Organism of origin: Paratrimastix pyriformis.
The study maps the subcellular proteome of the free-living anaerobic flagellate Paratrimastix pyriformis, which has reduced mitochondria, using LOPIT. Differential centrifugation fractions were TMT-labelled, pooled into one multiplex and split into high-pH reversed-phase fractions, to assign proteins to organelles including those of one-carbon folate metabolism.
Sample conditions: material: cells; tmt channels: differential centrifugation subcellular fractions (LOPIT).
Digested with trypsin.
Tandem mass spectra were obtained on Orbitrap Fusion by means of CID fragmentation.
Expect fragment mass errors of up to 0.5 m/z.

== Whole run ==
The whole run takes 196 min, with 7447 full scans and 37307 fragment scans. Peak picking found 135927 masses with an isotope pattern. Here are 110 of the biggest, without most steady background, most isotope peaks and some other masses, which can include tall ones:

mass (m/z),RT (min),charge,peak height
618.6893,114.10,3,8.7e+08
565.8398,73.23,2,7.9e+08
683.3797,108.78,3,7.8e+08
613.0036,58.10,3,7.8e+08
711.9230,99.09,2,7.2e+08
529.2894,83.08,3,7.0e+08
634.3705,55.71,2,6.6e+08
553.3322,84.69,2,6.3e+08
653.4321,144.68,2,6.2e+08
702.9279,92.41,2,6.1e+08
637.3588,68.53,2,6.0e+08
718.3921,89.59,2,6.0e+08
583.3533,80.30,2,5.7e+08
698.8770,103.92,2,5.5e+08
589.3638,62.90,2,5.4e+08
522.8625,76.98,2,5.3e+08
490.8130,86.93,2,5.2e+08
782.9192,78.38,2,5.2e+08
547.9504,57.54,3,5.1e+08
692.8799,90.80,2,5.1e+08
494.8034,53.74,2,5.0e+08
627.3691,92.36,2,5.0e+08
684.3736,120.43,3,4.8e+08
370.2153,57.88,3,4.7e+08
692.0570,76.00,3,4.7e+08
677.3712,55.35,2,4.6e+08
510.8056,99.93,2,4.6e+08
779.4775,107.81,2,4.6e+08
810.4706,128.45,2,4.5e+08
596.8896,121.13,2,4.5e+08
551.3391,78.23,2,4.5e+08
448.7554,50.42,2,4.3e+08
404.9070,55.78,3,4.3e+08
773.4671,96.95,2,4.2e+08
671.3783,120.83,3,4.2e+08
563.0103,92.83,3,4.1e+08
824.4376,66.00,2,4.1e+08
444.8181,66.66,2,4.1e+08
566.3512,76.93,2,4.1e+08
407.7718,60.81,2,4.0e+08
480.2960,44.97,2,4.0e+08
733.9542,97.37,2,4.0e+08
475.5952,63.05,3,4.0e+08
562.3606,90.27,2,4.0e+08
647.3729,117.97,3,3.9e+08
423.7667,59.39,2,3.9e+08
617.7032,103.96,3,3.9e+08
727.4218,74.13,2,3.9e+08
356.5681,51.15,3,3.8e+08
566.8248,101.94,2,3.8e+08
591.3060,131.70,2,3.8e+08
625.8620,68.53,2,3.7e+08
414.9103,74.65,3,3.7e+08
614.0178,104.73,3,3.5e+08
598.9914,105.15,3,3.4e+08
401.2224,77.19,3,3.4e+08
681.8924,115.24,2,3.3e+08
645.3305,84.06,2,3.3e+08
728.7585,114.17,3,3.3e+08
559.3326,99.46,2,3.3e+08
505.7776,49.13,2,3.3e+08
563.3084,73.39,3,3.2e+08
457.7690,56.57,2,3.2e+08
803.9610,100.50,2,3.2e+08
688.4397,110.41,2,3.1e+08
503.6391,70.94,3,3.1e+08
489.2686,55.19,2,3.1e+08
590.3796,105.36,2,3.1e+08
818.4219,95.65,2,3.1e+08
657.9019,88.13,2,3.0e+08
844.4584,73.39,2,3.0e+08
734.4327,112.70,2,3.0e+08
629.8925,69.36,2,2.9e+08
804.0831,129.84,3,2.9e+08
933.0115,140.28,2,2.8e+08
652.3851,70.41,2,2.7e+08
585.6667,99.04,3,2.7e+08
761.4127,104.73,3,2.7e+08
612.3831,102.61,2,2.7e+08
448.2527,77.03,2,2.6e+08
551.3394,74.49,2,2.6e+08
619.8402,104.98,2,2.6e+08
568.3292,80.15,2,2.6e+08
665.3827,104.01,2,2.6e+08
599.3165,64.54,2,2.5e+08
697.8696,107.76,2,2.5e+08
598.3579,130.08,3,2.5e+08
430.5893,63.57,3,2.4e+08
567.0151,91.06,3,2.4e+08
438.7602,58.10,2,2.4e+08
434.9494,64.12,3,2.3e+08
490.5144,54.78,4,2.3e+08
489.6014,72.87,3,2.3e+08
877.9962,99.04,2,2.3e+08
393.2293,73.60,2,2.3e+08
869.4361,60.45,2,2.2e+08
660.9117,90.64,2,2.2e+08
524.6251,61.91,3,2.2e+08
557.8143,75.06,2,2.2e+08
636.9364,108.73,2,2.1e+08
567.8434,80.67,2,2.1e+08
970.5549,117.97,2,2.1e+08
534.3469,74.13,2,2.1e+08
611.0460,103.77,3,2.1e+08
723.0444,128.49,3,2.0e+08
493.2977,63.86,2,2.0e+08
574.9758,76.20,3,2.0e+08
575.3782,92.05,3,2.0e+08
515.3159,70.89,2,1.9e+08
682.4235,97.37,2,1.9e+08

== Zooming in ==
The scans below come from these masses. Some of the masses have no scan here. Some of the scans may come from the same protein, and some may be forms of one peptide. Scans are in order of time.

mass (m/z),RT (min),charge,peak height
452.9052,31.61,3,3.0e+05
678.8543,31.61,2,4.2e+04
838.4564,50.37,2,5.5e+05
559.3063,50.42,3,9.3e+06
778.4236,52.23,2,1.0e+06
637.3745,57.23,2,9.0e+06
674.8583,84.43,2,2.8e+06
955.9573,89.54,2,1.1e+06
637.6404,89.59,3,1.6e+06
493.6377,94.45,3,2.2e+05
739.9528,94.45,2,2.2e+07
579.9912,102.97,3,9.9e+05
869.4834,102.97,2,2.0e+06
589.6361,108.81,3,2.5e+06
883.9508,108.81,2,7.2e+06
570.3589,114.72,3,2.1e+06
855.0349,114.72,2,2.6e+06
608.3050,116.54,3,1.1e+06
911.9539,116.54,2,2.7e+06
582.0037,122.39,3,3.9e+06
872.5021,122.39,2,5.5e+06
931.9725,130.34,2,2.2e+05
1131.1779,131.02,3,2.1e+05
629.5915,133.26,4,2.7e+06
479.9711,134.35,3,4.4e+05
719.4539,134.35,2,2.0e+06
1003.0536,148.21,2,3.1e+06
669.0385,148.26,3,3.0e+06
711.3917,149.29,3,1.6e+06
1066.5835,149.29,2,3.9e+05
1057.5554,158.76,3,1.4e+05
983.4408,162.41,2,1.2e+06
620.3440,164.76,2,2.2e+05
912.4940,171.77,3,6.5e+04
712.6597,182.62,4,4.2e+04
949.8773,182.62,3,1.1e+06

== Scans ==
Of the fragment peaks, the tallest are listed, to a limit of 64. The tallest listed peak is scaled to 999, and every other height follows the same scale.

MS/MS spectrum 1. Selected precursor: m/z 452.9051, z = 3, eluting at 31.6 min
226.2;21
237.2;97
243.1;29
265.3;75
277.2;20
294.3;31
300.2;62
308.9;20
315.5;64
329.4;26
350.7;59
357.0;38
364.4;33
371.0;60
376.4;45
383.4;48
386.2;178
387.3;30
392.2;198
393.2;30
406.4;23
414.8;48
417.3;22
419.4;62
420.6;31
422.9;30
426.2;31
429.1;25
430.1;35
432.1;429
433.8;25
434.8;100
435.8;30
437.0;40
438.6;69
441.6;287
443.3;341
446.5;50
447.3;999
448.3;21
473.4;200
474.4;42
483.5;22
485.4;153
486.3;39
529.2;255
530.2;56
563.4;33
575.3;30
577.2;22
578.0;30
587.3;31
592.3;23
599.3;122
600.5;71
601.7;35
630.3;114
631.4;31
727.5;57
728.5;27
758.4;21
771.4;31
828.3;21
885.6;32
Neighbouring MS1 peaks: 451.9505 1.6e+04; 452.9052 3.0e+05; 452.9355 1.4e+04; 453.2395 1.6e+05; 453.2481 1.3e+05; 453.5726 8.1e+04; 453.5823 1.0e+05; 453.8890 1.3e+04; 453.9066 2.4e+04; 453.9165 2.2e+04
Assignment: [+229.1629]-VGVNQTHC[+57.0215]GR
Estimated confidence: 99%
Fragment annotation: 386.2 [b2], 387.3 [b2 M+1], 392.2 [y3], 393.2 [y3 M+1], 447.3 [precursor-H2O^3], 485.4 [b3], 529.2 [y4], 530.2 [y4 M+1], 599.3 [b4], 630.3 [y5], 631.4 [y5 M+1], 727.5 [b5], 728.5 [b5 M+1]

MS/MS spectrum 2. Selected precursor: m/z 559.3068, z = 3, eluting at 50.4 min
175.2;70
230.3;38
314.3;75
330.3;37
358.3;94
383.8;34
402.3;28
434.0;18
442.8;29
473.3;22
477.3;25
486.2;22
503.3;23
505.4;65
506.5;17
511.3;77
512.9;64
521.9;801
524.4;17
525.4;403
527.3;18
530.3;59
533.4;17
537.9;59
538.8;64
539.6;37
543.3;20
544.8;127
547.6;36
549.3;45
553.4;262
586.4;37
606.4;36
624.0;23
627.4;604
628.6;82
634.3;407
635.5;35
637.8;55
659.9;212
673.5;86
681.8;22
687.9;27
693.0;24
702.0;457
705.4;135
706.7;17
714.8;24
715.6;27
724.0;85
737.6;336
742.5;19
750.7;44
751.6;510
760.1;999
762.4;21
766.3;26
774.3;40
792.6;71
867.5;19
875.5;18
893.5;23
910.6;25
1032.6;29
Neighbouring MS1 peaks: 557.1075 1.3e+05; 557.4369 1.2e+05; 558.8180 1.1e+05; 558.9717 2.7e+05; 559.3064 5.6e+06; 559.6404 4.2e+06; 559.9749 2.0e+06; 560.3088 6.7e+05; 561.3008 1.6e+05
Assignment: [+229.1629]-QFEASTRPGAAGVR
Estimated confidence: 99%
Fragment annotation: 175.2 [y1], 330.3 [a1], 358.3 [b1], 402.3 [y4], 442.8 [y9^2], 473.3 [y5], 486.2 [y10^2], 505.4 [b2], 506.5 [b2 M+1], 521.9 [y11^2], 525.4 [b7^2], 530.3 [y6], 553.4 [precursor-H2O^3], 586.4 [y12^2], 606.4 [a3], 627.4 [y7], 634.3 [b3], 635.5 [b3 M+1], 637.8 [b10^2], 659.9 [y13^2], 673.5 [b11^2], 702.0 [b12^2], 705.4 [b4], 751.6 [b13^2], 893.5 [b6], 1032.6 [b7-NH3]

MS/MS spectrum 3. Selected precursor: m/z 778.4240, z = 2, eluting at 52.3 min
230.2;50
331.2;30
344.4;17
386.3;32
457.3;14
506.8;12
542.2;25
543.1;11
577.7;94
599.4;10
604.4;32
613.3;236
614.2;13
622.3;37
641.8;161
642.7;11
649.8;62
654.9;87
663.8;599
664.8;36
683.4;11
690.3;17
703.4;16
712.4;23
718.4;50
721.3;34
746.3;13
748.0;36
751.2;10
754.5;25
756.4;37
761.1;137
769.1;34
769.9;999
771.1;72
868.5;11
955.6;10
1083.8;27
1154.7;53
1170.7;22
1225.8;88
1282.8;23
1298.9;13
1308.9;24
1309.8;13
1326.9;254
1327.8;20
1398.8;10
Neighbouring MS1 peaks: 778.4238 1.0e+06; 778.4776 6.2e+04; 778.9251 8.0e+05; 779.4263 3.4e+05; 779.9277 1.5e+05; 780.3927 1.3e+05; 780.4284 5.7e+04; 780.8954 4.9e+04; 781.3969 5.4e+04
Assignment: [+229.1629]-RPSIAGGSGAAATPN
Estimated confidence: 99%
Fragment annotation: 230.2 [y2], 331.2 [y3], 386.3 [b1], 577.7 [b11^2], 613.3 [b12^2], 654.9 [b13-H2O^2], 663.8 [b13^2], 712.4 [b14^2], 754.5 [b5], 769.9 [precursor-H2O^2], 955.6 [b8], 1083.8 [b10], 1154.7 [b11], 1170.7 [y14], 1225.8 [b12], 1308.9 [b13-H2O], 1326.9 [b13], 1327.8 [b13 M+1]

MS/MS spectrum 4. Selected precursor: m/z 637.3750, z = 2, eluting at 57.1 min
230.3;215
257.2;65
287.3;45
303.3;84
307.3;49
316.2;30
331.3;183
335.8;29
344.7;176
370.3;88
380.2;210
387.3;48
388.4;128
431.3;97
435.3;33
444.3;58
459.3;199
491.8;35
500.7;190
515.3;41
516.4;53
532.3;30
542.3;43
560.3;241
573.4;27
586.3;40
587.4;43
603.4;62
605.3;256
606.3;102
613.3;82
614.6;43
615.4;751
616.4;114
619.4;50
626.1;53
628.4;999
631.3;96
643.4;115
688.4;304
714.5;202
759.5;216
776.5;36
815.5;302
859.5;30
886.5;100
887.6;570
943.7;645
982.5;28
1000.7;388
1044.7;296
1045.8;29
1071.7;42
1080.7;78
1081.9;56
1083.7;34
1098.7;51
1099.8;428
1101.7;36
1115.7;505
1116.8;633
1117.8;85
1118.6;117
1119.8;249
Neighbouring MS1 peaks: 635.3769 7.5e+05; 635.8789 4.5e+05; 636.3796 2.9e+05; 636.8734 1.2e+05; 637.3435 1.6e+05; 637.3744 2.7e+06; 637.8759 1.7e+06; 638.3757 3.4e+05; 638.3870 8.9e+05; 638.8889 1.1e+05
Assignment: [+229.1629]-TGATAGAQLVR
Estimated confidence: 99%
Fragment annotation: 257.2 [y2-NH3], 303.3 [a1], 331.3 [b1], 370.3 [b2-H2O or y3-NH3], 387.3 [y3], 388.4 [b2], 431.3 [a3], 459.3 [b3], 515.3 [y4], 532.3 [a4], 542.3 [b4-H2O], 560.3 [b4], 586.3 [y5], 603.4 [a5], 613.3 [b5-H2O], 628.4 [precursor-H2O^2], 631.3 [b5], 643.4 [y6], 688.4 [b6], 714.5 [y7], 759.5 [b7], 815.5 [y8], 859.5 [a8], 886.5 [y9], 887.6 [b8], 943.7 [y10], 982.5 [b9-H2O], 1000.7 [b9], 1071.7 [a10], 1099.8 [b10]

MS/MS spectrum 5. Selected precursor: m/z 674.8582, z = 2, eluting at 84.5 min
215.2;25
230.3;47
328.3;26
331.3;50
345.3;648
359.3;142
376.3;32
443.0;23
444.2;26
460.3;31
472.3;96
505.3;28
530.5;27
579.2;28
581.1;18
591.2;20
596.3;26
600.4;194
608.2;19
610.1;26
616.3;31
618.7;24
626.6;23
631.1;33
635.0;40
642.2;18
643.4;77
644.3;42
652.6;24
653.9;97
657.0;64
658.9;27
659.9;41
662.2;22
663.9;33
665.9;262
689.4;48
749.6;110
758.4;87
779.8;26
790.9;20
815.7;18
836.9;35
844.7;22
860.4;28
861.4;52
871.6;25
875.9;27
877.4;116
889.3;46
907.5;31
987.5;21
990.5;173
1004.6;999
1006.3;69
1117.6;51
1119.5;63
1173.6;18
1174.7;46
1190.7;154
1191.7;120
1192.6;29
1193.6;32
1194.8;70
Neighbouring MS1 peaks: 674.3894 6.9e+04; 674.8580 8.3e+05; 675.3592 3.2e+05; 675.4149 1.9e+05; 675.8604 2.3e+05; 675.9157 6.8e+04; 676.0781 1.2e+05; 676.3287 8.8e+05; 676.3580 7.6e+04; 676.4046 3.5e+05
Assignment: [+229.1629]-ELQASMDLGR
Estimated confidence: 99%
Fragment annotation: 215.2 [y2-NH3], 328.3 [y3-NH3], 331.3 [a1], 345.3 [y3], 359.3 [b1], 460.3 [y4], 472.3 [b2], 600.4 [b3], 643.4 [a4], 665.9 [precursor-H2O^2], 749.6 [y7], 758.4 [b5], 860.4 [y8-NH3], 871.6 [b6-H2O], 877.4 [y8], 987.5 [b7-NH3], 990.5 [y9], 1004.6 [b7], 1117.6 [b8], 1174.7 [b9]

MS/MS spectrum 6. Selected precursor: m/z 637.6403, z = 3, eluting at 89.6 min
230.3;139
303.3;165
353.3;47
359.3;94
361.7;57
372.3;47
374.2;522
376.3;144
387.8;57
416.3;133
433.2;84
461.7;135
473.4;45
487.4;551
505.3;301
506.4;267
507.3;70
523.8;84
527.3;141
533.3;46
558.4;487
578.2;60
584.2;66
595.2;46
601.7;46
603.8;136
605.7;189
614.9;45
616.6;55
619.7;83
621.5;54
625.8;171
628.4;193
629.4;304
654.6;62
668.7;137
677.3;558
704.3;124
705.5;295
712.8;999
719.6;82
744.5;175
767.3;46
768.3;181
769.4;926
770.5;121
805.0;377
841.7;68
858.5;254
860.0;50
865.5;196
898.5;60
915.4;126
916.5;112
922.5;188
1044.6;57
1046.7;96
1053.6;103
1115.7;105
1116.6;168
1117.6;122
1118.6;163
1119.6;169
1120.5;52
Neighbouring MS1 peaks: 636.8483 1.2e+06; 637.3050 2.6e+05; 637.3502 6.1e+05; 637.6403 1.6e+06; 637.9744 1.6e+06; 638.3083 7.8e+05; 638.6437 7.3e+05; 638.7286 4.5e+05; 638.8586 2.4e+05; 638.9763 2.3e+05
Assignment: [+229.1629]-AAEGFC[+57.0215]GMNDAALAQR
Estimated confidence: 99%
Fragment annotation: 303.3 [y2], 353.3 [b5^2], 372.3 [b2], 374.2 [y3], 473.4 [a3], 487.4 [y4], 523.8 [y10^2], 527.3 [b8^2], 558.4 [y5 or b4], 584.2 [b9^2], 603.8 [y11^2], 629.4 [y6], 677.3 [y12^2 or b11^2], 705.5 [b5], 712.8 [b12^2], 744.5 [y7], 769.4 [b13^2], 805.0 [b14^2], 858.5 [y8], 860.0 [b15-H2O^2], 865.5 [b6], 922.5 [b7], 1053.6 [b8]

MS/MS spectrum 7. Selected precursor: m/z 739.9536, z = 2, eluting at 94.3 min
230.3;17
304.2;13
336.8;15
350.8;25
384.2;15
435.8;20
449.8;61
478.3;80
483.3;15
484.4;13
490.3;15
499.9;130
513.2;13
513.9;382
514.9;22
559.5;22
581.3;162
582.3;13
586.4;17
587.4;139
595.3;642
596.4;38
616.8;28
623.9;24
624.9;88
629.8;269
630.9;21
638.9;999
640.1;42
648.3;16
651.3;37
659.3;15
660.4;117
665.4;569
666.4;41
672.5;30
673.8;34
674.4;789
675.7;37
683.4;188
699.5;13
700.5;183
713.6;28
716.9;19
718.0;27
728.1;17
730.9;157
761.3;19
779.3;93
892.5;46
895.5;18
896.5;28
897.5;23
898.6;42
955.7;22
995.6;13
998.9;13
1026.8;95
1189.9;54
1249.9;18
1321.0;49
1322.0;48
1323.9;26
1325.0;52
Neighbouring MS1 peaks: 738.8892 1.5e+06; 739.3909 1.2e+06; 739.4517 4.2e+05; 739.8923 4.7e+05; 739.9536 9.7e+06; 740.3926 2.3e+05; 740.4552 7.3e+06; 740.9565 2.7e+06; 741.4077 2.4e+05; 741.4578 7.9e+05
Assignment: [+229.1629]-K[+229.1629]LPTGAYSAI
Estimated confidence: 99%
Fragment annotation: 478.3 [b5^2], 513.9 [b6^2], 559.5 [a1], 581.3 [y6], 582.3 [y6 M+1], 587.4 [b1], 595.3 [b7^2], 629.8 [b8-H2O^2], 638.9 [b8^2], 672.5 [a2], 674.4 [b9^2], 683.4 [b2-NH3], 700.5 [b2], 730.9 [precursor-H2O^2], 779.3 [y8], 892.5 [y9], 898.6 [b4], 955.7 [b5], 1026.8 [b6], 1189.9 [b7]

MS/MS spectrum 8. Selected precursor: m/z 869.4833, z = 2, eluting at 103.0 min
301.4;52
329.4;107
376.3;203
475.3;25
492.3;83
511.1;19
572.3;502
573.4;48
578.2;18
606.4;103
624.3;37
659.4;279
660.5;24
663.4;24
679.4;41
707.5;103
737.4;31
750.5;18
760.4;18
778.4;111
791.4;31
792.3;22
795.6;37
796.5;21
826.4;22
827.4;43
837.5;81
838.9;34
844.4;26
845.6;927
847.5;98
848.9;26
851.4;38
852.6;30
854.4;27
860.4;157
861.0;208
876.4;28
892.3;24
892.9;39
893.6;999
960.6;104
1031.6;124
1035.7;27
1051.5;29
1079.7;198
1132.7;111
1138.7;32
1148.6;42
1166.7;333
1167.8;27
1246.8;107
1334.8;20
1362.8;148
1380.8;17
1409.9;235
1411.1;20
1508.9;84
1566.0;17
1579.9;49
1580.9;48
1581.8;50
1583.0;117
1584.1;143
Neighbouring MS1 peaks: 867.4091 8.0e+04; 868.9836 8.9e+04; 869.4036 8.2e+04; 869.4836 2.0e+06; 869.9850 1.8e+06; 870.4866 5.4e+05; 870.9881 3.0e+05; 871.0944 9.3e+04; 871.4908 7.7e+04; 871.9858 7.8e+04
Assignment: [+229.1629]-VYNTADWSPVK[+229.1629]
Estimated confidence: 99%
Fragment annotation: 301.4 [a1], 329.4 [b1], 376.3 [y1], 492.3 [b2], 572.3 [y3], 573.4 [y3 M+1], 606.4 [b3], 659.4 [y4], 660.5 [y4 M+1], 679.4 [a4], 707.5 [b4], 750.5 [a5], 778.4 [b5], 845.6 [y5], 860.4 [precursor-H2O^2], 893.6 [b6], 960.6 [y6], 1031.6 [y7], 1079.7 [b7], 1132.7 [y8], 1138.7 [a8], 1148.6 [b8-H2O], 1166.7 [b8], 1167.8 [b8 M+1], 1246.8 [y9], 1334.8 [a10], 1362.8 [b10], 1409.9 [y10], 1411.1 [y10 M+1]

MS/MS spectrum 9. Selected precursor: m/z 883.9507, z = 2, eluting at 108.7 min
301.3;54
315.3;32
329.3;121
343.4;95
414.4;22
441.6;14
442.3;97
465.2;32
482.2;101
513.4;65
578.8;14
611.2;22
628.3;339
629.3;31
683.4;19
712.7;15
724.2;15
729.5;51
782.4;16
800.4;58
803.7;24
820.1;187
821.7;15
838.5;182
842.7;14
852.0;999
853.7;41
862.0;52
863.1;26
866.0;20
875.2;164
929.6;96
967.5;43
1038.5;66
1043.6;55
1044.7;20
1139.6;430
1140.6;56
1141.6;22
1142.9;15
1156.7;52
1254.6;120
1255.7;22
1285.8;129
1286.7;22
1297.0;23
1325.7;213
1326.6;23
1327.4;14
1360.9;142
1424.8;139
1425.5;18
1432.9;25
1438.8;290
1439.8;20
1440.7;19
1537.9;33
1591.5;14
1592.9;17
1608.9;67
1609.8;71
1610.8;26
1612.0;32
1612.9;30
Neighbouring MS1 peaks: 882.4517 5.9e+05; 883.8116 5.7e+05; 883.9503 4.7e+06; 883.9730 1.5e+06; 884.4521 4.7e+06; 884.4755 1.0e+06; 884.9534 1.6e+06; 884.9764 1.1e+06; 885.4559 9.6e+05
Assignment: [+229.1629]-VIADTAENLEFC[+57.0215]R
Estimated confidence: 99%
Fragment annotation: 301.3 [a1], 329.3 [b1], 414.4 [a2], 442.3 [b2], 465.2 [y3-NH3], 482.2 [y3], 513.4 [b3], 611.2 [y4], 729.5 [b5], 800.4 [b6], 838.5 [y6], 875.2 [precursor-H2O^2], 929.6 [b7], 967.5 [y7], 1038.5 [y8], 1043.6 [b8], 1044.7 [b8 M+1], 1139.6 [y9], 1140.6 [y9 M+1], 1156.7 [b9], 1254.6 [y10], 1255.7 [y10 M+1], 1285.8 [b10], 1286.7 [b10 M+1], 1325.7 [y11], 1326.6 [y11 M+1], 1432.9 [b11], 1438.8 [y12], 1439.8 [y12 M+1]

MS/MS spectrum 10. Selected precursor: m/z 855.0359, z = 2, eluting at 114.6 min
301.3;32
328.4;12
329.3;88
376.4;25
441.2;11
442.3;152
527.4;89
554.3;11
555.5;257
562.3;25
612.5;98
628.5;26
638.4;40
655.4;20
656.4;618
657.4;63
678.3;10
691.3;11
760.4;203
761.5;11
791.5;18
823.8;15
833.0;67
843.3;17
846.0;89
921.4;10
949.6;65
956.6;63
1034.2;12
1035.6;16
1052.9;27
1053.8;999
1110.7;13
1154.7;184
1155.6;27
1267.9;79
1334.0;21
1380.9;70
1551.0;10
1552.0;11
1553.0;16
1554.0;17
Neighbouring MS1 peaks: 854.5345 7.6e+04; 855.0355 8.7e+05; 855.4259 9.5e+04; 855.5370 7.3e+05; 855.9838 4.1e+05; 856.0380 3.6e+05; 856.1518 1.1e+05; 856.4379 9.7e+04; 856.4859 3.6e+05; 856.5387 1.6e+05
Assignment: [+229.1629]-VLLTPPVPTGEK[+229.1629]
Estimated confidence: 99%
Fragment annotation: 301.3 [a1], 329.3 [b1], 376.4 [y1], 442.3 [b2], 527.4 [a3 or y8^2], 555.5 [b3], 562.3 [y3], 628.5 [a4], 638.4 [b4-H2O], 656.4 [b4], 657.4 [b4 M+1], 760.4 [y5], 761.5 [y5 M+1], 846.0 [precursor-H2O^2], 949.6 [b7], 956.6 [y7], 1053.8 [y8], 1154.7 [y9], 1155.6 [y9 M+1], 1267.9 [y10], 1334.0 [b11], 1380.9 [y11]

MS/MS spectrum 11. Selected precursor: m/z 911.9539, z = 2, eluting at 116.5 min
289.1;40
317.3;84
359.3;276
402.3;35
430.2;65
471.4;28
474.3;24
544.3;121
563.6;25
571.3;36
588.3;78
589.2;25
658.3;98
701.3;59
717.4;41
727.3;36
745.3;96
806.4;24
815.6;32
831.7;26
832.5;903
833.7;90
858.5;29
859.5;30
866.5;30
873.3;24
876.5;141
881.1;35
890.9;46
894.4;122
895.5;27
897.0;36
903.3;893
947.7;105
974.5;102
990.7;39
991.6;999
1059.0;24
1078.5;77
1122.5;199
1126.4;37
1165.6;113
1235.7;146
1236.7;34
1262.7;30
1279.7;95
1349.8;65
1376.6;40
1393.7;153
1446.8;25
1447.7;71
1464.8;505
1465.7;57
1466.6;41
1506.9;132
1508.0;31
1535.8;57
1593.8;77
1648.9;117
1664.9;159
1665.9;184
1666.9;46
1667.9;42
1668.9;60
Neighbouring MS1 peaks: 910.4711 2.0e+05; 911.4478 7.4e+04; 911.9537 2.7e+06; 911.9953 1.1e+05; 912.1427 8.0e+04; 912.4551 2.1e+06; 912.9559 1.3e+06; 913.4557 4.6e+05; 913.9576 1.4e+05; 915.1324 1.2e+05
Assignment: [+229.1629]-SLNNSMDMINDALR
Estimated confidence: 99%
Fragment annotation: 317.3 [b1], 359.3 [y3], 402.3 [a2], 430.2 [b2], 474.3 [y4], 544.3 [b3], 571.3 [y5-NH3], 588.3 [y5], 589.2 [y5 M+1], 658.3 [b4], 717.4 [a5], 727.3 [b5-H2O], 745.3 [b5], 832.5 [y7], 858.5 [b6-H2O], 859.5 [b6-NH3], 876.5 [b6], 903.3 [precursor-H2O^2], 947.7 [y8], 974.5 [b7-NH3], 991.6 [b7], 1078.5 [y9], 1122.5 [b8], 1165.6 [y10], 1235.7 [b9], 1236.7 [b9 M+1], 1279.7 [y11], 1349.8 [b10], 1376.6 [y12-NH3], 1393.7 [y12], 1446.8 [b11-H2O], 1447.7 [b11-NH3], 1464.8 [b11], 1465.7 [b11 M+1], 1506.9 [y13], 1508.0 [y13 M+1], 1535.8 [b12], 1648.9 [b13]

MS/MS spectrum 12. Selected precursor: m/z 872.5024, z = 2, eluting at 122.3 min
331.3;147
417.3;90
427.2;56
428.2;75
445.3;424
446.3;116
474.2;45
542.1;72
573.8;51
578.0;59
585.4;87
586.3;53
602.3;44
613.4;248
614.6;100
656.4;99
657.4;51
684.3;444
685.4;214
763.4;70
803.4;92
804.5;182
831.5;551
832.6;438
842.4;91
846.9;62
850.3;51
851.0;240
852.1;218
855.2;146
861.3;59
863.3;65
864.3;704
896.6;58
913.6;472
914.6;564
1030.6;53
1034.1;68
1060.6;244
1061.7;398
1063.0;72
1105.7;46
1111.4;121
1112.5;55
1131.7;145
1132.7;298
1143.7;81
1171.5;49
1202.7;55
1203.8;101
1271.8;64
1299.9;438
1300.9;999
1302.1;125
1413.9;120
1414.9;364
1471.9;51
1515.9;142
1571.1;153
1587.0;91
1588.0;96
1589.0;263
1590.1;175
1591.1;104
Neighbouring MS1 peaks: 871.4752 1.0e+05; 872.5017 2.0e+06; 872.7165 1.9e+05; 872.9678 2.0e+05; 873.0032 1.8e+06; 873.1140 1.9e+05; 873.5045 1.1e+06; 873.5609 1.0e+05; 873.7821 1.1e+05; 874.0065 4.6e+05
Assignment: [+229.1629]-TNPAAFPTLQSLVR
Estimated confidence: 99%
Fragment annotation: 331.3 [b1], 417.3 [a2], 427.2 [b2-H2O], 428.2 [b2-NH3], 445.3 [b2], 446.3 [b2 M+1], 474.2 [y4], 585.4 [a4 or y5-NH3], 613.4 [b4], 656.4 [a5], 684.3 [b5], 685.4 [b5 M+1], 831.5 [b6], 896.6 [y8-NH3], 913.6 [y8], 1060.6 [y9], 1131.7 [y10], 1202.7 [y11], 1299.9 [y12], 1413.9 [y13]

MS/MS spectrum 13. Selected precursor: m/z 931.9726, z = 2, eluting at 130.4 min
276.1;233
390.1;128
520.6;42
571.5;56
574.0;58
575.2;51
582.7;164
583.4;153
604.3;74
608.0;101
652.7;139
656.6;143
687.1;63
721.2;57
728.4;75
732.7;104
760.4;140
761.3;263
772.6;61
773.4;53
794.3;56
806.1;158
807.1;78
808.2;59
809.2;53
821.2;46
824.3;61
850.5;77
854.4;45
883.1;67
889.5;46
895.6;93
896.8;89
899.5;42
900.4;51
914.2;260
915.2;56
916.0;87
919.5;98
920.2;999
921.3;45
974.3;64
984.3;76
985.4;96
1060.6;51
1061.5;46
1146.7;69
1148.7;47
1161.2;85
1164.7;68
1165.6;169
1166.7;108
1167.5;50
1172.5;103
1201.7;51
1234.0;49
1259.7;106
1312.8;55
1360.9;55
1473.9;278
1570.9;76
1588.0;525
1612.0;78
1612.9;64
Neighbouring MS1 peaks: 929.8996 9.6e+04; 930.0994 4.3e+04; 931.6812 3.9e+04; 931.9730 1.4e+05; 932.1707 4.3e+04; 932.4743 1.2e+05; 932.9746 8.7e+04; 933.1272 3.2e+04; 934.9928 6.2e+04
Assignment: [+229.1629]-GITASTDVGDITLNPC[+57.0215]
Estimated confidence: 90%
Fragment annotation: 276.1 [y2], 390.1 [y3], 604.3 [y5], 760.4 [b6], 889.5 [y8], 1146.7 [b10], 1259.7 [b11], 1360.9 [b12], 1473.9 [b13], 1570.9 [b14-NH3], 1588.0 [b14]

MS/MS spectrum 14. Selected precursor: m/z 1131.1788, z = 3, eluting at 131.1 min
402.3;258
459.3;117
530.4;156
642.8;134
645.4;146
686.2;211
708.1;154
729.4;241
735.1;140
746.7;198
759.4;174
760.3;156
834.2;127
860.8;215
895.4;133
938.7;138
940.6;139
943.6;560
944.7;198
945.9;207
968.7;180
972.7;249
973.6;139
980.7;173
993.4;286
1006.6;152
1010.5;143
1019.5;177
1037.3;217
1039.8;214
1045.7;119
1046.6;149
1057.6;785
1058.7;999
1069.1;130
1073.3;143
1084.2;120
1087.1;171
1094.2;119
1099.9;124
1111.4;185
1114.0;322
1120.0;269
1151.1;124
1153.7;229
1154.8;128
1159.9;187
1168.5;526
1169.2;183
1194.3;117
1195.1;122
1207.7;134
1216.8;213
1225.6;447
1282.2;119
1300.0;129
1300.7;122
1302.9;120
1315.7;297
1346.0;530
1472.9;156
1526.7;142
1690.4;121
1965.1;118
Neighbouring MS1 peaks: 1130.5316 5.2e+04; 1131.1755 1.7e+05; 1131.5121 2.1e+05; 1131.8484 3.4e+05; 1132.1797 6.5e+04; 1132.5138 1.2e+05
Assignment: [+229.1629]-DVGDITLNPC[+57.0215]GTMTGDSQFC[+57.0215]SFNDAGVQR
Estimated confidence: 99%
Fragment annotation: 402.3 [y3], 459.3 [y4], 530.4 [y5], 645.4 [y6], 729.4 [b5], 759.4 [y7], 943.6 [b7], 944.7 [b7 M+1], 993.4 [y9], 1039.8 [y19^2], 1046.6 [b18^2], 1057.6 [b8], 1168.5 [y21^2], 1300.7 [y11], 1472.9 [b12]

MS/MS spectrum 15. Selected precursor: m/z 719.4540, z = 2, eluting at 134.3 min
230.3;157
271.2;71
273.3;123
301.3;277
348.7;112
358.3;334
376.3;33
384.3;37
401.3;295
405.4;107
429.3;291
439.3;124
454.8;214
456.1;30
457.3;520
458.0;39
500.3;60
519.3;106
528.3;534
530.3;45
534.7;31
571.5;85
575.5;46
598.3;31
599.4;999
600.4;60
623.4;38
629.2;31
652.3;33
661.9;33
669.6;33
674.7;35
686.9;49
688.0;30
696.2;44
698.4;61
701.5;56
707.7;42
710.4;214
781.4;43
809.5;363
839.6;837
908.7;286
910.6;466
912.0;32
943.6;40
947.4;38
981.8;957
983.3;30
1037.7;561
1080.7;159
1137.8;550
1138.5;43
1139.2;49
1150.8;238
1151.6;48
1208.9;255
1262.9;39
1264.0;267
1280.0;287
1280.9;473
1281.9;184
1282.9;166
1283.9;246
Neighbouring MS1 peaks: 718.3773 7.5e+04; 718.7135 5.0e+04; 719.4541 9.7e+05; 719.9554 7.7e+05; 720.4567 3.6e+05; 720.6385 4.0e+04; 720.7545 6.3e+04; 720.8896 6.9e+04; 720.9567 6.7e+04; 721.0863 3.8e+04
Assignment: [+229.1629]-AGVAAPLVELLR
Estimated confidence: 99%
Fragment annotation: 271.2 [y2-NH3], 273.3 [a1], 301.3 [b1], 358.3 [b2], 384.3 [y3-NH3], 401.3 [y3], 429.3 [a3], 439.3 [b3-H2O], 456.1 [y8^2], 457.3 [b3], 500.3 [a4], 528.3 [b4], 530.3 [y4], 571.5 [a5], 599.4 [b5], 600.4 [b5 M+1], 710.4 [precursor-H2O^2], 809.5 [b7], 839.6 [y7], 908.7 [b8], 910.6 [y8], 981.8 [y9], 1037.7 [b9], 1080.7 [y10], 1137.8 [y11], 1150.8 [b10], 1264.0 [b11]

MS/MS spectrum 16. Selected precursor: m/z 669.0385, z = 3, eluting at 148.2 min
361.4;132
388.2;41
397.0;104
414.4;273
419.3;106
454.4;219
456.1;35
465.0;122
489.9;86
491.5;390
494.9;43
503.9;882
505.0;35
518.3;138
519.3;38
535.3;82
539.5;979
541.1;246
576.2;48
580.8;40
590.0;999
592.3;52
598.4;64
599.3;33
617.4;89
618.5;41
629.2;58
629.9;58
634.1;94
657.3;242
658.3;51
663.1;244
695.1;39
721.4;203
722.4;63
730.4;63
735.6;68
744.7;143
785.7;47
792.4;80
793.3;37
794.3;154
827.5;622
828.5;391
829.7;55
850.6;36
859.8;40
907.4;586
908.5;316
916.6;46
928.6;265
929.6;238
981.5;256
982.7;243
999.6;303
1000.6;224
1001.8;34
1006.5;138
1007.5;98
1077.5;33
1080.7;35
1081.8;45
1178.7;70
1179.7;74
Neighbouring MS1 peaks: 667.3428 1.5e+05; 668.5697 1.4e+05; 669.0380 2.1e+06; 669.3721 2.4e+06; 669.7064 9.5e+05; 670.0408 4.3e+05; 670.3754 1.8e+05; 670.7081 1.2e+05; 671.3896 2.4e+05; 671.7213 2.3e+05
Assignment: [+229.1629]-SAFGEADVATPLVVMLR
Estimated confidence: 99%
Fragment annotation: 361.4 [b5^2], 388.2 [b2], 414.4 [y7^2], 419.3 [y3], 454.4 [b7^2], 465.0 [y8^2], 491.5 [y9-H2O^2], 503.9 [b8^2], 518.3 [y4], 519.3 [y4 M+1], 535.3 [b3], 539.5 [b9^2], 580.8 [b10-H2O^2], 590.0 [b10^2], 592.3 [b4], 598.4 [y11-H2O^2], 617.4 [y5], 618.5 [y5 M+1], 634.1 [y12-H2O^2], 663.1 [precursor-H2O^3], 695.1 [b12^2], 721.4 [b5], 722.4 [b5 M+1], 730.4 [y6], 744.7 [b13^2], 792.4 [b6], 793.3 [b6 M+1], 794.3 [b14^2], 827.5 [y7], 828.5 [y7 M+1], 907.4 [b7], 908.5 [b7 M+1], 928.6 [y8], 981.5 [y9-H2O], 999.6 [y9], 1000.6 [y9 M+1], 1006.5 [b8], 1007.5 [b8 M+1], 1077.5 [b9], 1178.7 [b10]

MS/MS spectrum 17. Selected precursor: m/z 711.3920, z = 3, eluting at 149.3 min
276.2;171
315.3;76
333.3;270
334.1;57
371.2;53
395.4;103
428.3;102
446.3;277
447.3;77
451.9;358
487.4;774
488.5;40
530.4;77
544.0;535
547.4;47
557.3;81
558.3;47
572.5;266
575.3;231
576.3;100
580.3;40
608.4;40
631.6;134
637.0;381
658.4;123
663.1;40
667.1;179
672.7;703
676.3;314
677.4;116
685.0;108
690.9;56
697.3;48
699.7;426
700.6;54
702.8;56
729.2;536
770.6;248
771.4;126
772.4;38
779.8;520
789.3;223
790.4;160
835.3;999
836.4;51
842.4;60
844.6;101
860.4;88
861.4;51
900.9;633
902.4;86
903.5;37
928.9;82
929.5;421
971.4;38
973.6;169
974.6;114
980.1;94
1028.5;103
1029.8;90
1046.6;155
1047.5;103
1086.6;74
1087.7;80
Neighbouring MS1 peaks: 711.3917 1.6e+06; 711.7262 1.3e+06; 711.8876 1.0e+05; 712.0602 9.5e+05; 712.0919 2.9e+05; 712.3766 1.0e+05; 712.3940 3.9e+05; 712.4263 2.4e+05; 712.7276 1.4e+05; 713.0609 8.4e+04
Assignment: [+229.1629]-TAQMQLALGEALTELGTR
Estimated confidence: 99%
Fragment annotation: 276.2 [y2], 315.3 [y3-H2O], 333.3 [y3], 395.4 [y7^2 or b5^2], 428.3 [y4-H2O], 446.3 [y4], 447.3 [y4 M+1], 451.9 [b6^2], 530.4 [b3], 544.0 [b8^2], 557.3 [y5-H2O], 572.5 [b9^2], 575.3 [y5], 576.3 [y5 M+1], 580.3 [y11^2], 637.0 [b10^2], 658.4 [y6-H2O], 672.7 [y13^2 or b11^2], 676.3 [y6], 677.4 [y6 M+1], 729.2 [b12^2], 770.6 [b13-H2O^2], 779.8 [b13^2], 789.3 [y7 or b5], 835.3 [b14-H2O^2], 842.4 [y8-H2O], 860.4 [y8], 861.4 [y8 M+1], 900.9 [b15^2], 902.4 [b6], 903.5 [b6 M+1], 973.6 [b7], 974.6 [b7 M+1], 1046.6 [y10], 1047.5 [y10 M+1], 1086.6 [b8]

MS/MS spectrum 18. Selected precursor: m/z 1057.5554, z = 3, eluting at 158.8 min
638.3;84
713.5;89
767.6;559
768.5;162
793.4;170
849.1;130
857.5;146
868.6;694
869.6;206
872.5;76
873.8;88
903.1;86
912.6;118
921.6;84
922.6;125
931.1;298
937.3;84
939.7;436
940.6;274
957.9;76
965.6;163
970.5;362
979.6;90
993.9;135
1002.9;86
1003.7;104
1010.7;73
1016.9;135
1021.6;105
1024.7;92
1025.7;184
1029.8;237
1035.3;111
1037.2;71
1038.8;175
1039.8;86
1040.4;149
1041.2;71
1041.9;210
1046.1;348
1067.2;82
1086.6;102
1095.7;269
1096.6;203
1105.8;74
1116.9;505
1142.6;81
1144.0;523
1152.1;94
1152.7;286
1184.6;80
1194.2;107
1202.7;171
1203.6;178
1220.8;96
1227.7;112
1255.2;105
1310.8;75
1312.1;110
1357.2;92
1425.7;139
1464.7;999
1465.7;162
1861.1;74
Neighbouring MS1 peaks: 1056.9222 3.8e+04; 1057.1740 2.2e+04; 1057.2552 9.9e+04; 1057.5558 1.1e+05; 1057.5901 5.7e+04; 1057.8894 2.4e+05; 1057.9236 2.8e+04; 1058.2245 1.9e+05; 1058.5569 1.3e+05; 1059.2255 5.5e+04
Assignment: [+229.1629]-AIN[+0.9840]NLTDGNPANC[+57.0215]GAFGSAGVATPLVGLLR
Estimated confidence: 25%
Could also be: [+229.1629]-AINN[+0.9840]LTDGNPANC[+57.0215]GAFGSAGVATPLVGLLR (25%); [+229.1629]-AINNLTDGN[+0.9840]PANC[+57.0215]GAFGSAGVATPLVGLLR (20%); [+229.1629]-AINNLTDGNPAN[+0.9840]C[+57.0215]GAFGSAGVATPLVGLLR (10%)
The peaks do not settle the modification site.
Fragment annotation (best match): 767.6 [y7], 768.5 [y7 M+1], 793.4 [y17^2 or b13^2], 857.5 [b15^2 or b6], 868.6 [y8], 869.6 [y8 M+1], 873.8 [y18^2], 921.6 [y9-H2O or y19-H2O^2], 939.7 [y9], 940.6 [y9 M+1], 1038.8 [y10], 1039.8 [y10 M+1], 1067.2 [b20^2], 1095.7 [y11], 1096.6 [y11 M+1], 1116.9 [b21^2], 1152.1 [b22^2], 1202.7 [b23^2], 1310.8 [y14], 1357.2 [b26^2], 1425.7 [b12], 1861.1 [b16]

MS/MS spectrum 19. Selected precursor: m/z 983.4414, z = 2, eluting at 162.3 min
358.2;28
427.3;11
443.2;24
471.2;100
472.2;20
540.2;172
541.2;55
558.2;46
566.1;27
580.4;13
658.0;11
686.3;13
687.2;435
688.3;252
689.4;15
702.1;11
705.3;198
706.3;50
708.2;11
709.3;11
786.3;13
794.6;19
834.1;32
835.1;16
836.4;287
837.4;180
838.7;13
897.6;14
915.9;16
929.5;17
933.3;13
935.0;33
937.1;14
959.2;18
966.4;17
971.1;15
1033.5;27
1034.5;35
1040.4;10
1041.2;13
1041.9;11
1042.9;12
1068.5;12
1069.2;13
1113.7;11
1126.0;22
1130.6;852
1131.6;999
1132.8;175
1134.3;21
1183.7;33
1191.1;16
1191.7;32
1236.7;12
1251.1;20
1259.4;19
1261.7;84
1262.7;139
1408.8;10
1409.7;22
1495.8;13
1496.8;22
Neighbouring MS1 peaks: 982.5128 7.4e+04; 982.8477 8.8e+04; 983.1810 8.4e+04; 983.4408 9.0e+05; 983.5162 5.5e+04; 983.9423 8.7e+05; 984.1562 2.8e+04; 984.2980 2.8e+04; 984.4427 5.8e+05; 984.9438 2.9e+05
Assignment: [+42.0106]-AEDLSFMPPPMQEEFR
Estimated confidence: 99%
Fragment annotation: 358.2 [b3], 443.2 [a4], 471.2 [b4], 472.2 [b4 M+1], 540.2 [b5-H2O], 541.2 [b5-H2O M+1], 558.2 [b5], 566.1 [y9^2], 687.2 [b6-H2O], 688.3 [b6-H2O M+1], 705.3 [b6], 706.3 [b6 M+1], 836.4 [b7], 837.4 [b7 M+1], 1033.5 [y8], 1130.6 [y9], 1261.7 [y10]

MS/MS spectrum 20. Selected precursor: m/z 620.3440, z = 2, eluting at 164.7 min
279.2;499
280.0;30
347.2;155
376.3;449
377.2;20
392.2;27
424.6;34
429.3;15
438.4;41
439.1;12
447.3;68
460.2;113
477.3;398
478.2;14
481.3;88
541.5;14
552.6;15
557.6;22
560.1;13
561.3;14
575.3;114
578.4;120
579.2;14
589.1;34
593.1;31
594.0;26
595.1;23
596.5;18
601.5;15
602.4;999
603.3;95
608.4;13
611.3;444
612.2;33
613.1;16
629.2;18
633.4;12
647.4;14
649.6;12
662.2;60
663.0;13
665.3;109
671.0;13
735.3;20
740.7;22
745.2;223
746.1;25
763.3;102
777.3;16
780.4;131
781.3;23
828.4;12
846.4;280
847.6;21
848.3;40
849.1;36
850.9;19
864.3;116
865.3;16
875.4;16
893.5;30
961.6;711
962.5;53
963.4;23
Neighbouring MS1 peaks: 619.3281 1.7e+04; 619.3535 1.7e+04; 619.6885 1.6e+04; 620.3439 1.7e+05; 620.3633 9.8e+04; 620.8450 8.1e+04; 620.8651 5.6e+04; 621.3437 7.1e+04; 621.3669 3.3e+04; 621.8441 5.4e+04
Assignment: no peptide assigned

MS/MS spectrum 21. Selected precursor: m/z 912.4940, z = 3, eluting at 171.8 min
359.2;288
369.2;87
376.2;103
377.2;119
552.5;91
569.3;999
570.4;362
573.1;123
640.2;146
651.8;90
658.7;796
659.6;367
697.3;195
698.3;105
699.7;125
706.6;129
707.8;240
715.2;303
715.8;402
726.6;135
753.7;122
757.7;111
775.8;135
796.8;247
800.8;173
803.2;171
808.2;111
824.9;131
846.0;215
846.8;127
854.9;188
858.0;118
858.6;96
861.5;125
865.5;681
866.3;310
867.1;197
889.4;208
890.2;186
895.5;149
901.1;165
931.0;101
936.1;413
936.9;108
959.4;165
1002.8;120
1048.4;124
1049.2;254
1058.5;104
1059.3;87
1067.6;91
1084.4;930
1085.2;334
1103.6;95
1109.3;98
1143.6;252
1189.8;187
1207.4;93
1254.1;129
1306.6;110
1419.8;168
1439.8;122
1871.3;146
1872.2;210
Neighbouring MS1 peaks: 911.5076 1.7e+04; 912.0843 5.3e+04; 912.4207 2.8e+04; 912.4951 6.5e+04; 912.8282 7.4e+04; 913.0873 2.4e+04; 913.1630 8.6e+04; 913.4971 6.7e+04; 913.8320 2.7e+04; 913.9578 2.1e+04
Assignment: [+229.1629]-ATLC[+57.0215]TILTNVLYDYPAGAPLSPR
Estimated confidence: 99%
Fragment annotation: 359.2 [y3], 569.3 [y5], 570.4 [y5 M+1], 697.3 [y7], 698.3 [y7 M+1], 706.6 [b11-H2O^2], 715.8 [b11^2], 796.8 [b12^2], 854.9 [b13^2], 858.6 [y16-H2O^2], 861.5 [a6], 865.5 [y9], 866.3 [y9 M+1], 889.4 [b6], 936.1 [b14^2], 1048.4 [b17^2], 1084.4 [b18^2], 1103.6 [b8], 1143.6 [y11], 1306.6 [y12], 1419.8 [y13]

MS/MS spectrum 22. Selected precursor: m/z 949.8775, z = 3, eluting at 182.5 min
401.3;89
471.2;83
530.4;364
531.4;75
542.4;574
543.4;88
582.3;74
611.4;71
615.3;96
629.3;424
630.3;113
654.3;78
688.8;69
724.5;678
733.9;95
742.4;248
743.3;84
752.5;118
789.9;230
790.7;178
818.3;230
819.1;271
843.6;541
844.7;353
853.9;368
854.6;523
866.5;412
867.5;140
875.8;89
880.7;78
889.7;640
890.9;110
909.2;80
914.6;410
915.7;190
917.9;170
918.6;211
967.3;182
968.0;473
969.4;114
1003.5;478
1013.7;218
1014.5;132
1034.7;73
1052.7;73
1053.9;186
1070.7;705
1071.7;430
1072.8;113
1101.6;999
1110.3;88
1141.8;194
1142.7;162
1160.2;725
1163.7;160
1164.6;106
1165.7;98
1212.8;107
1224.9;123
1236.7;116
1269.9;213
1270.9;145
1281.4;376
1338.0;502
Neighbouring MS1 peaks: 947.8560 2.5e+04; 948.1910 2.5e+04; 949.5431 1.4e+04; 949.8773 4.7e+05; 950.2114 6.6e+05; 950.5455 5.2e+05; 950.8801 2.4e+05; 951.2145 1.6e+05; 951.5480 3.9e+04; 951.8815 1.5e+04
Assignment: [+229.1629]-QLAPLNPAEGSSALGAAGVATLVELLR
Estimated confidence: 99%
Fragment annotation: 401.3 [y3], 471.2 [b2], 530.4 [y4], 531.4 [y4 M+1], 542.4 [b3], 543.4 [b3 M+1], 582.3 [b9^2], 629.3 [y5], 630.3 [y5 M+1], 733.9 [b13^2], 742.4 [y6], 743.3 [y6 M+1], 752.5 [b5], 789.9 [b14^2], 843.6 [y7], 844.7 [y7 M+1], 853.9 [b16^2], 866.5 [b6], 867.5 [b6 M+1], 880.7 [b17-H2O^2], 889.7 [b17^2], 909.2 [b18-H2O^2], 914.6 [y8], 915.7 [y8 M+1], 1003.5 [b20^2], 1013.7 [y9], 1014.5 [y9 M+1], 1034.7 [b8], 1052.7 [y10-H2O], 1053.9 [b21^2], 1070.7 [y10], 1071.7 [y10 M+1], 1110.3 [b22^2], 1141.8 [y11], 1142.7 [y11 M+1], 1163.7 [b9], 1164.6 [b9 M+1], 1212.8 [y12], 1236.7 [y26-H2O^2], 1269.9 [y13], 1270.9 [y13 M+1]

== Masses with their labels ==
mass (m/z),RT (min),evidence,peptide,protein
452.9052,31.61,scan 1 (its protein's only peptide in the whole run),[+229.1629]-VGVNQTHC[+57.0215]GR,inosine/xanthosine triphosphatase (A0ABQ8UHY1) (rests on one peptide)
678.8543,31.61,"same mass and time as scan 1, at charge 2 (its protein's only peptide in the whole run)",[+229.1629]-VGVNQTHC[+57.0215]GR,inosine/xanthosine triphosphatase (A0ABQ8UHY1) (rests on one peptide)
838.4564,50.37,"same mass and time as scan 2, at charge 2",[+229.1629]-QFEASTRPGAAGVR,t-SNARE coiled-coil homology domain-containing protein (A0ABQ8UIF0)
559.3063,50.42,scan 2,[+229.1629]-QFEASTRPGAAGVR,t-SNARE coiled-coil homology domain-containing protein (A0ABQ8UIF0)
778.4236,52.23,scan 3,[+229.1629]-RPSIAGGSGAAATPN,Root hair defective 3 GTP-binding protein (RHD3) (A0ABQ8UCS2)
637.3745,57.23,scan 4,[+229.1629]-TGATAGAQLVR,t-SNARE coiled-coil homology domain-containing protein (A0ABQ8UIF0)
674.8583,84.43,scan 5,[+229.1629]-ELQASMDLGR,Uncharacterized protein (A0ABQ8UDK3)
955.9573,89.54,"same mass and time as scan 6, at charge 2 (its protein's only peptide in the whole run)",[+229.1629]-AAEGFC[+57.0215]GMNDAALAQR,Ectonucleoside triphosphate diphosphohydrolase 1 (A0ABQ8UH14) (rests on one peptide)
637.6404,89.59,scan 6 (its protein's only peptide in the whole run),[+229.1629]-AAEGFC[+57.0215]GMNDAALAQR,Ectonucleoside triphosphate diphosphohydrolase 1 (A0ABQ8UH14) (rests on one peptide)
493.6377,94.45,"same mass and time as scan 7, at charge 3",[+229.1629]-K[+229.1629]LPTGAYSAI,Autophagy-related protein 27 (A0ABQ8V154)
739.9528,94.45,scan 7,[+229.1629]-K[+229.1629]LPTGAYSAI,Autophagy-related protein 27 (A0ABQ8V154)
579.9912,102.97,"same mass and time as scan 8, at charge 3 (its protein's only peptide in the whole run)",[+229.1629]-VYNTADWSPVK[+229.1629],Periodic tryptophan protein 1 (A0ABQ8UIM8) (rests on one peptide)
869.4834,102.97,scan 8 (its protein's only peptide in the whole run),[+229.1629]-VYNTADWSPVK[+229.1629],Periodic tryptophan protein 1 (A0ABQ8UIM8) (rests on one peptide)
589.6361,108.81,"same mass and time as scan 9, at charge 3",[+229.1629]-VIADTAENLEFC[+57.0215]R,Uncharacterized protein (A0ABQ8UDK3)
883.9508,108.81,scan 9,[+229.1629]-VIADTAENLEFC[+57.0215]R,Uncharacterized protein (A0ABQ8UDK3)
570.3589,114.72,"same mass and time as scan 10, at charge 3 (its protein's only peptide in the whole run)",[+229.1629]-VLLTPPVPTGEK[+229.1629],Phosphomannomutase (A0ABQ8UBI2) (rests on one peptide)
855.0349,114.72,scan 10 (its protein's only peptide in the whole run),[+229.1629]-VLLTPPVPTGEK[+229.1629],Phosphomannomutase (A0ABQ8UBI2) (rests on one peptide)
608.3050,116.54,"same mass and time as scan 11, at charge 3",[+229.1629]-SLNNSMDMINDALR,t-SNARE coiled-coil homology domain-containing protein (A0ABQ8UIF0)
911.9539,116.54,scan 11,[+229.1629]-SLNNSMDMINDALR,t-SNARE coiled-coil homology domain-containing protein (A0ABQ8UIF0)
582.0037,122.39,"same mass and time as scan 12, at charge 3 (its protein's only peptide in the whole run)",[+229.1629]-TNPAAFPTLQSLVR,Glycolipid transfer protein (A0ABQ8UIY4) (rests on one peptide)
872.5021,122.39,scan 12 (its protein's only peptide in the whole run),[+229.1629]-TNPAAFPTLQSLVR,Glycolipid transfer protein (A0ABQ8UIY4) (rests on one peptide)
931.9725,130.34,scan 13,[+229.1629]-GITASTDVGDITLNPC[+57.0215],Autophagy-related protein 27 (A0ABQ8V154)
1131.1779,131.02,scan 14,[+229.1629]-DVGDITLNPC[+57.0215]GTMTGDSQFC[+57.0215]SFNDAGVQR,Autophagy-related protein 27 (A0ABQ8V154)
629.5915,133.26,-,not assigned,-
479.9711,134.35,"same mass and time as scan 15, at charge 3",[+229.1629]-AGVAAPLVELLR,Uncharacterized protein (A0ABQ8UDK3)
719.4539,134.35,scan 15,[+229.1629]-AGVAAPLVELLR,Uncharacterized protein (A0ABQ8UDK3)
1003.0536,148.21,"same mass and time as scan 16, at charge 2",[+229.1629]-SAFGEADVATPLVVMLR,Uncharacterized protein (A0ABQ8UDK3)
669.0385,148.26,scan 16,[+229.1629]-SAFGEADVATPLVVMLR,Uncharacterized protein (A0ABQ8UDK3)
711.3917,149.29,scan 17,[+229.1629]-TAQMQLALGEALTELGTR,Root hair defective 3 GTP-binding protein (RHD3) (A0ABQ8UCS2)
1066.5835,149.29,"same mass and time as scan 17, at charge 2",[+229.1629]-TAQMQLALGEALTELGTR,Root hair defective 3 GTP-binding protein (RHD3) (A0ABQ8UCS2)
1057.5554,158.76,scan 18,[+229.1629]-AIN[+0.9840]NLTDGNPANC[+57.0215]GAFGSAGVATPLVGLLR (site uncertain),Uncharacterized protein (A0ABQ8UDK3)
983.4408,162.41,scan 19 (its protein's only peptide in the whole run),[+42.0106]-AEDLSFMPPPMQEEFR,Acyl-CoA-binding protein (A0ABQ8UVK1) (rests on one peptide)
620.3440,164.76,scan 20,not assigned,-
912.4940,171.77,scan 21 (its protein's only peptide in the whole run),[+229.1629]-ATLC[+57.0215]TILTNVLYDYPAGAPLSPR,Caspase recruitment domain-containing protein 6 (A0ABQ8USW0) (rests on one peptide)
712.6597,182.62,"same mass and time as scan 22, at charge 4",[+229.1629]-QLAPLNPAEGSSALGAAGVATLVELLR,Uncharacterized protein (A0ABQ8UDK3)
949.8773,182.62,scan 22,[+229.1629]-QLAPLNPAEGSSALGAAGVATLVELLR,Uncharacterized protein (A0ABQ8UDK3)

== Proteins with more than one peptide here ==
- Scans 2, 4 and 11: 3 peptides of t-SNARE coiled-coil homology domain-containing protein (PAPYR_6142, A0ABQ8UIF0). These scans cover residues 95-108 and 172-196 of its 278 residues.
- Scans 3 and 17: 2 peptides of Root hair defective 3 GTP-binding protein (RHD3) (PAPYR_8144, A0ABQ8UCS2). These scans cover residues 29-46 and 220-234 of its 1841 residues.
- Scans 5, 9, 15, 16, 18 and 22: 6 peptides of Uncharacterized protein (PAPYR_9225, A0ABQ8UDK3). These scans cover residues 48-57, 221-237, 306-335, 453-479, 498-510 and 660-671 of its 747 residues.
- Scans 7, 13 and 14: 3 peptides of Autophagy-related protein 27 (PAPYR_838, A0ABQ8V154). These scans cover residues 35-69 and 216-225 of its 225 residues.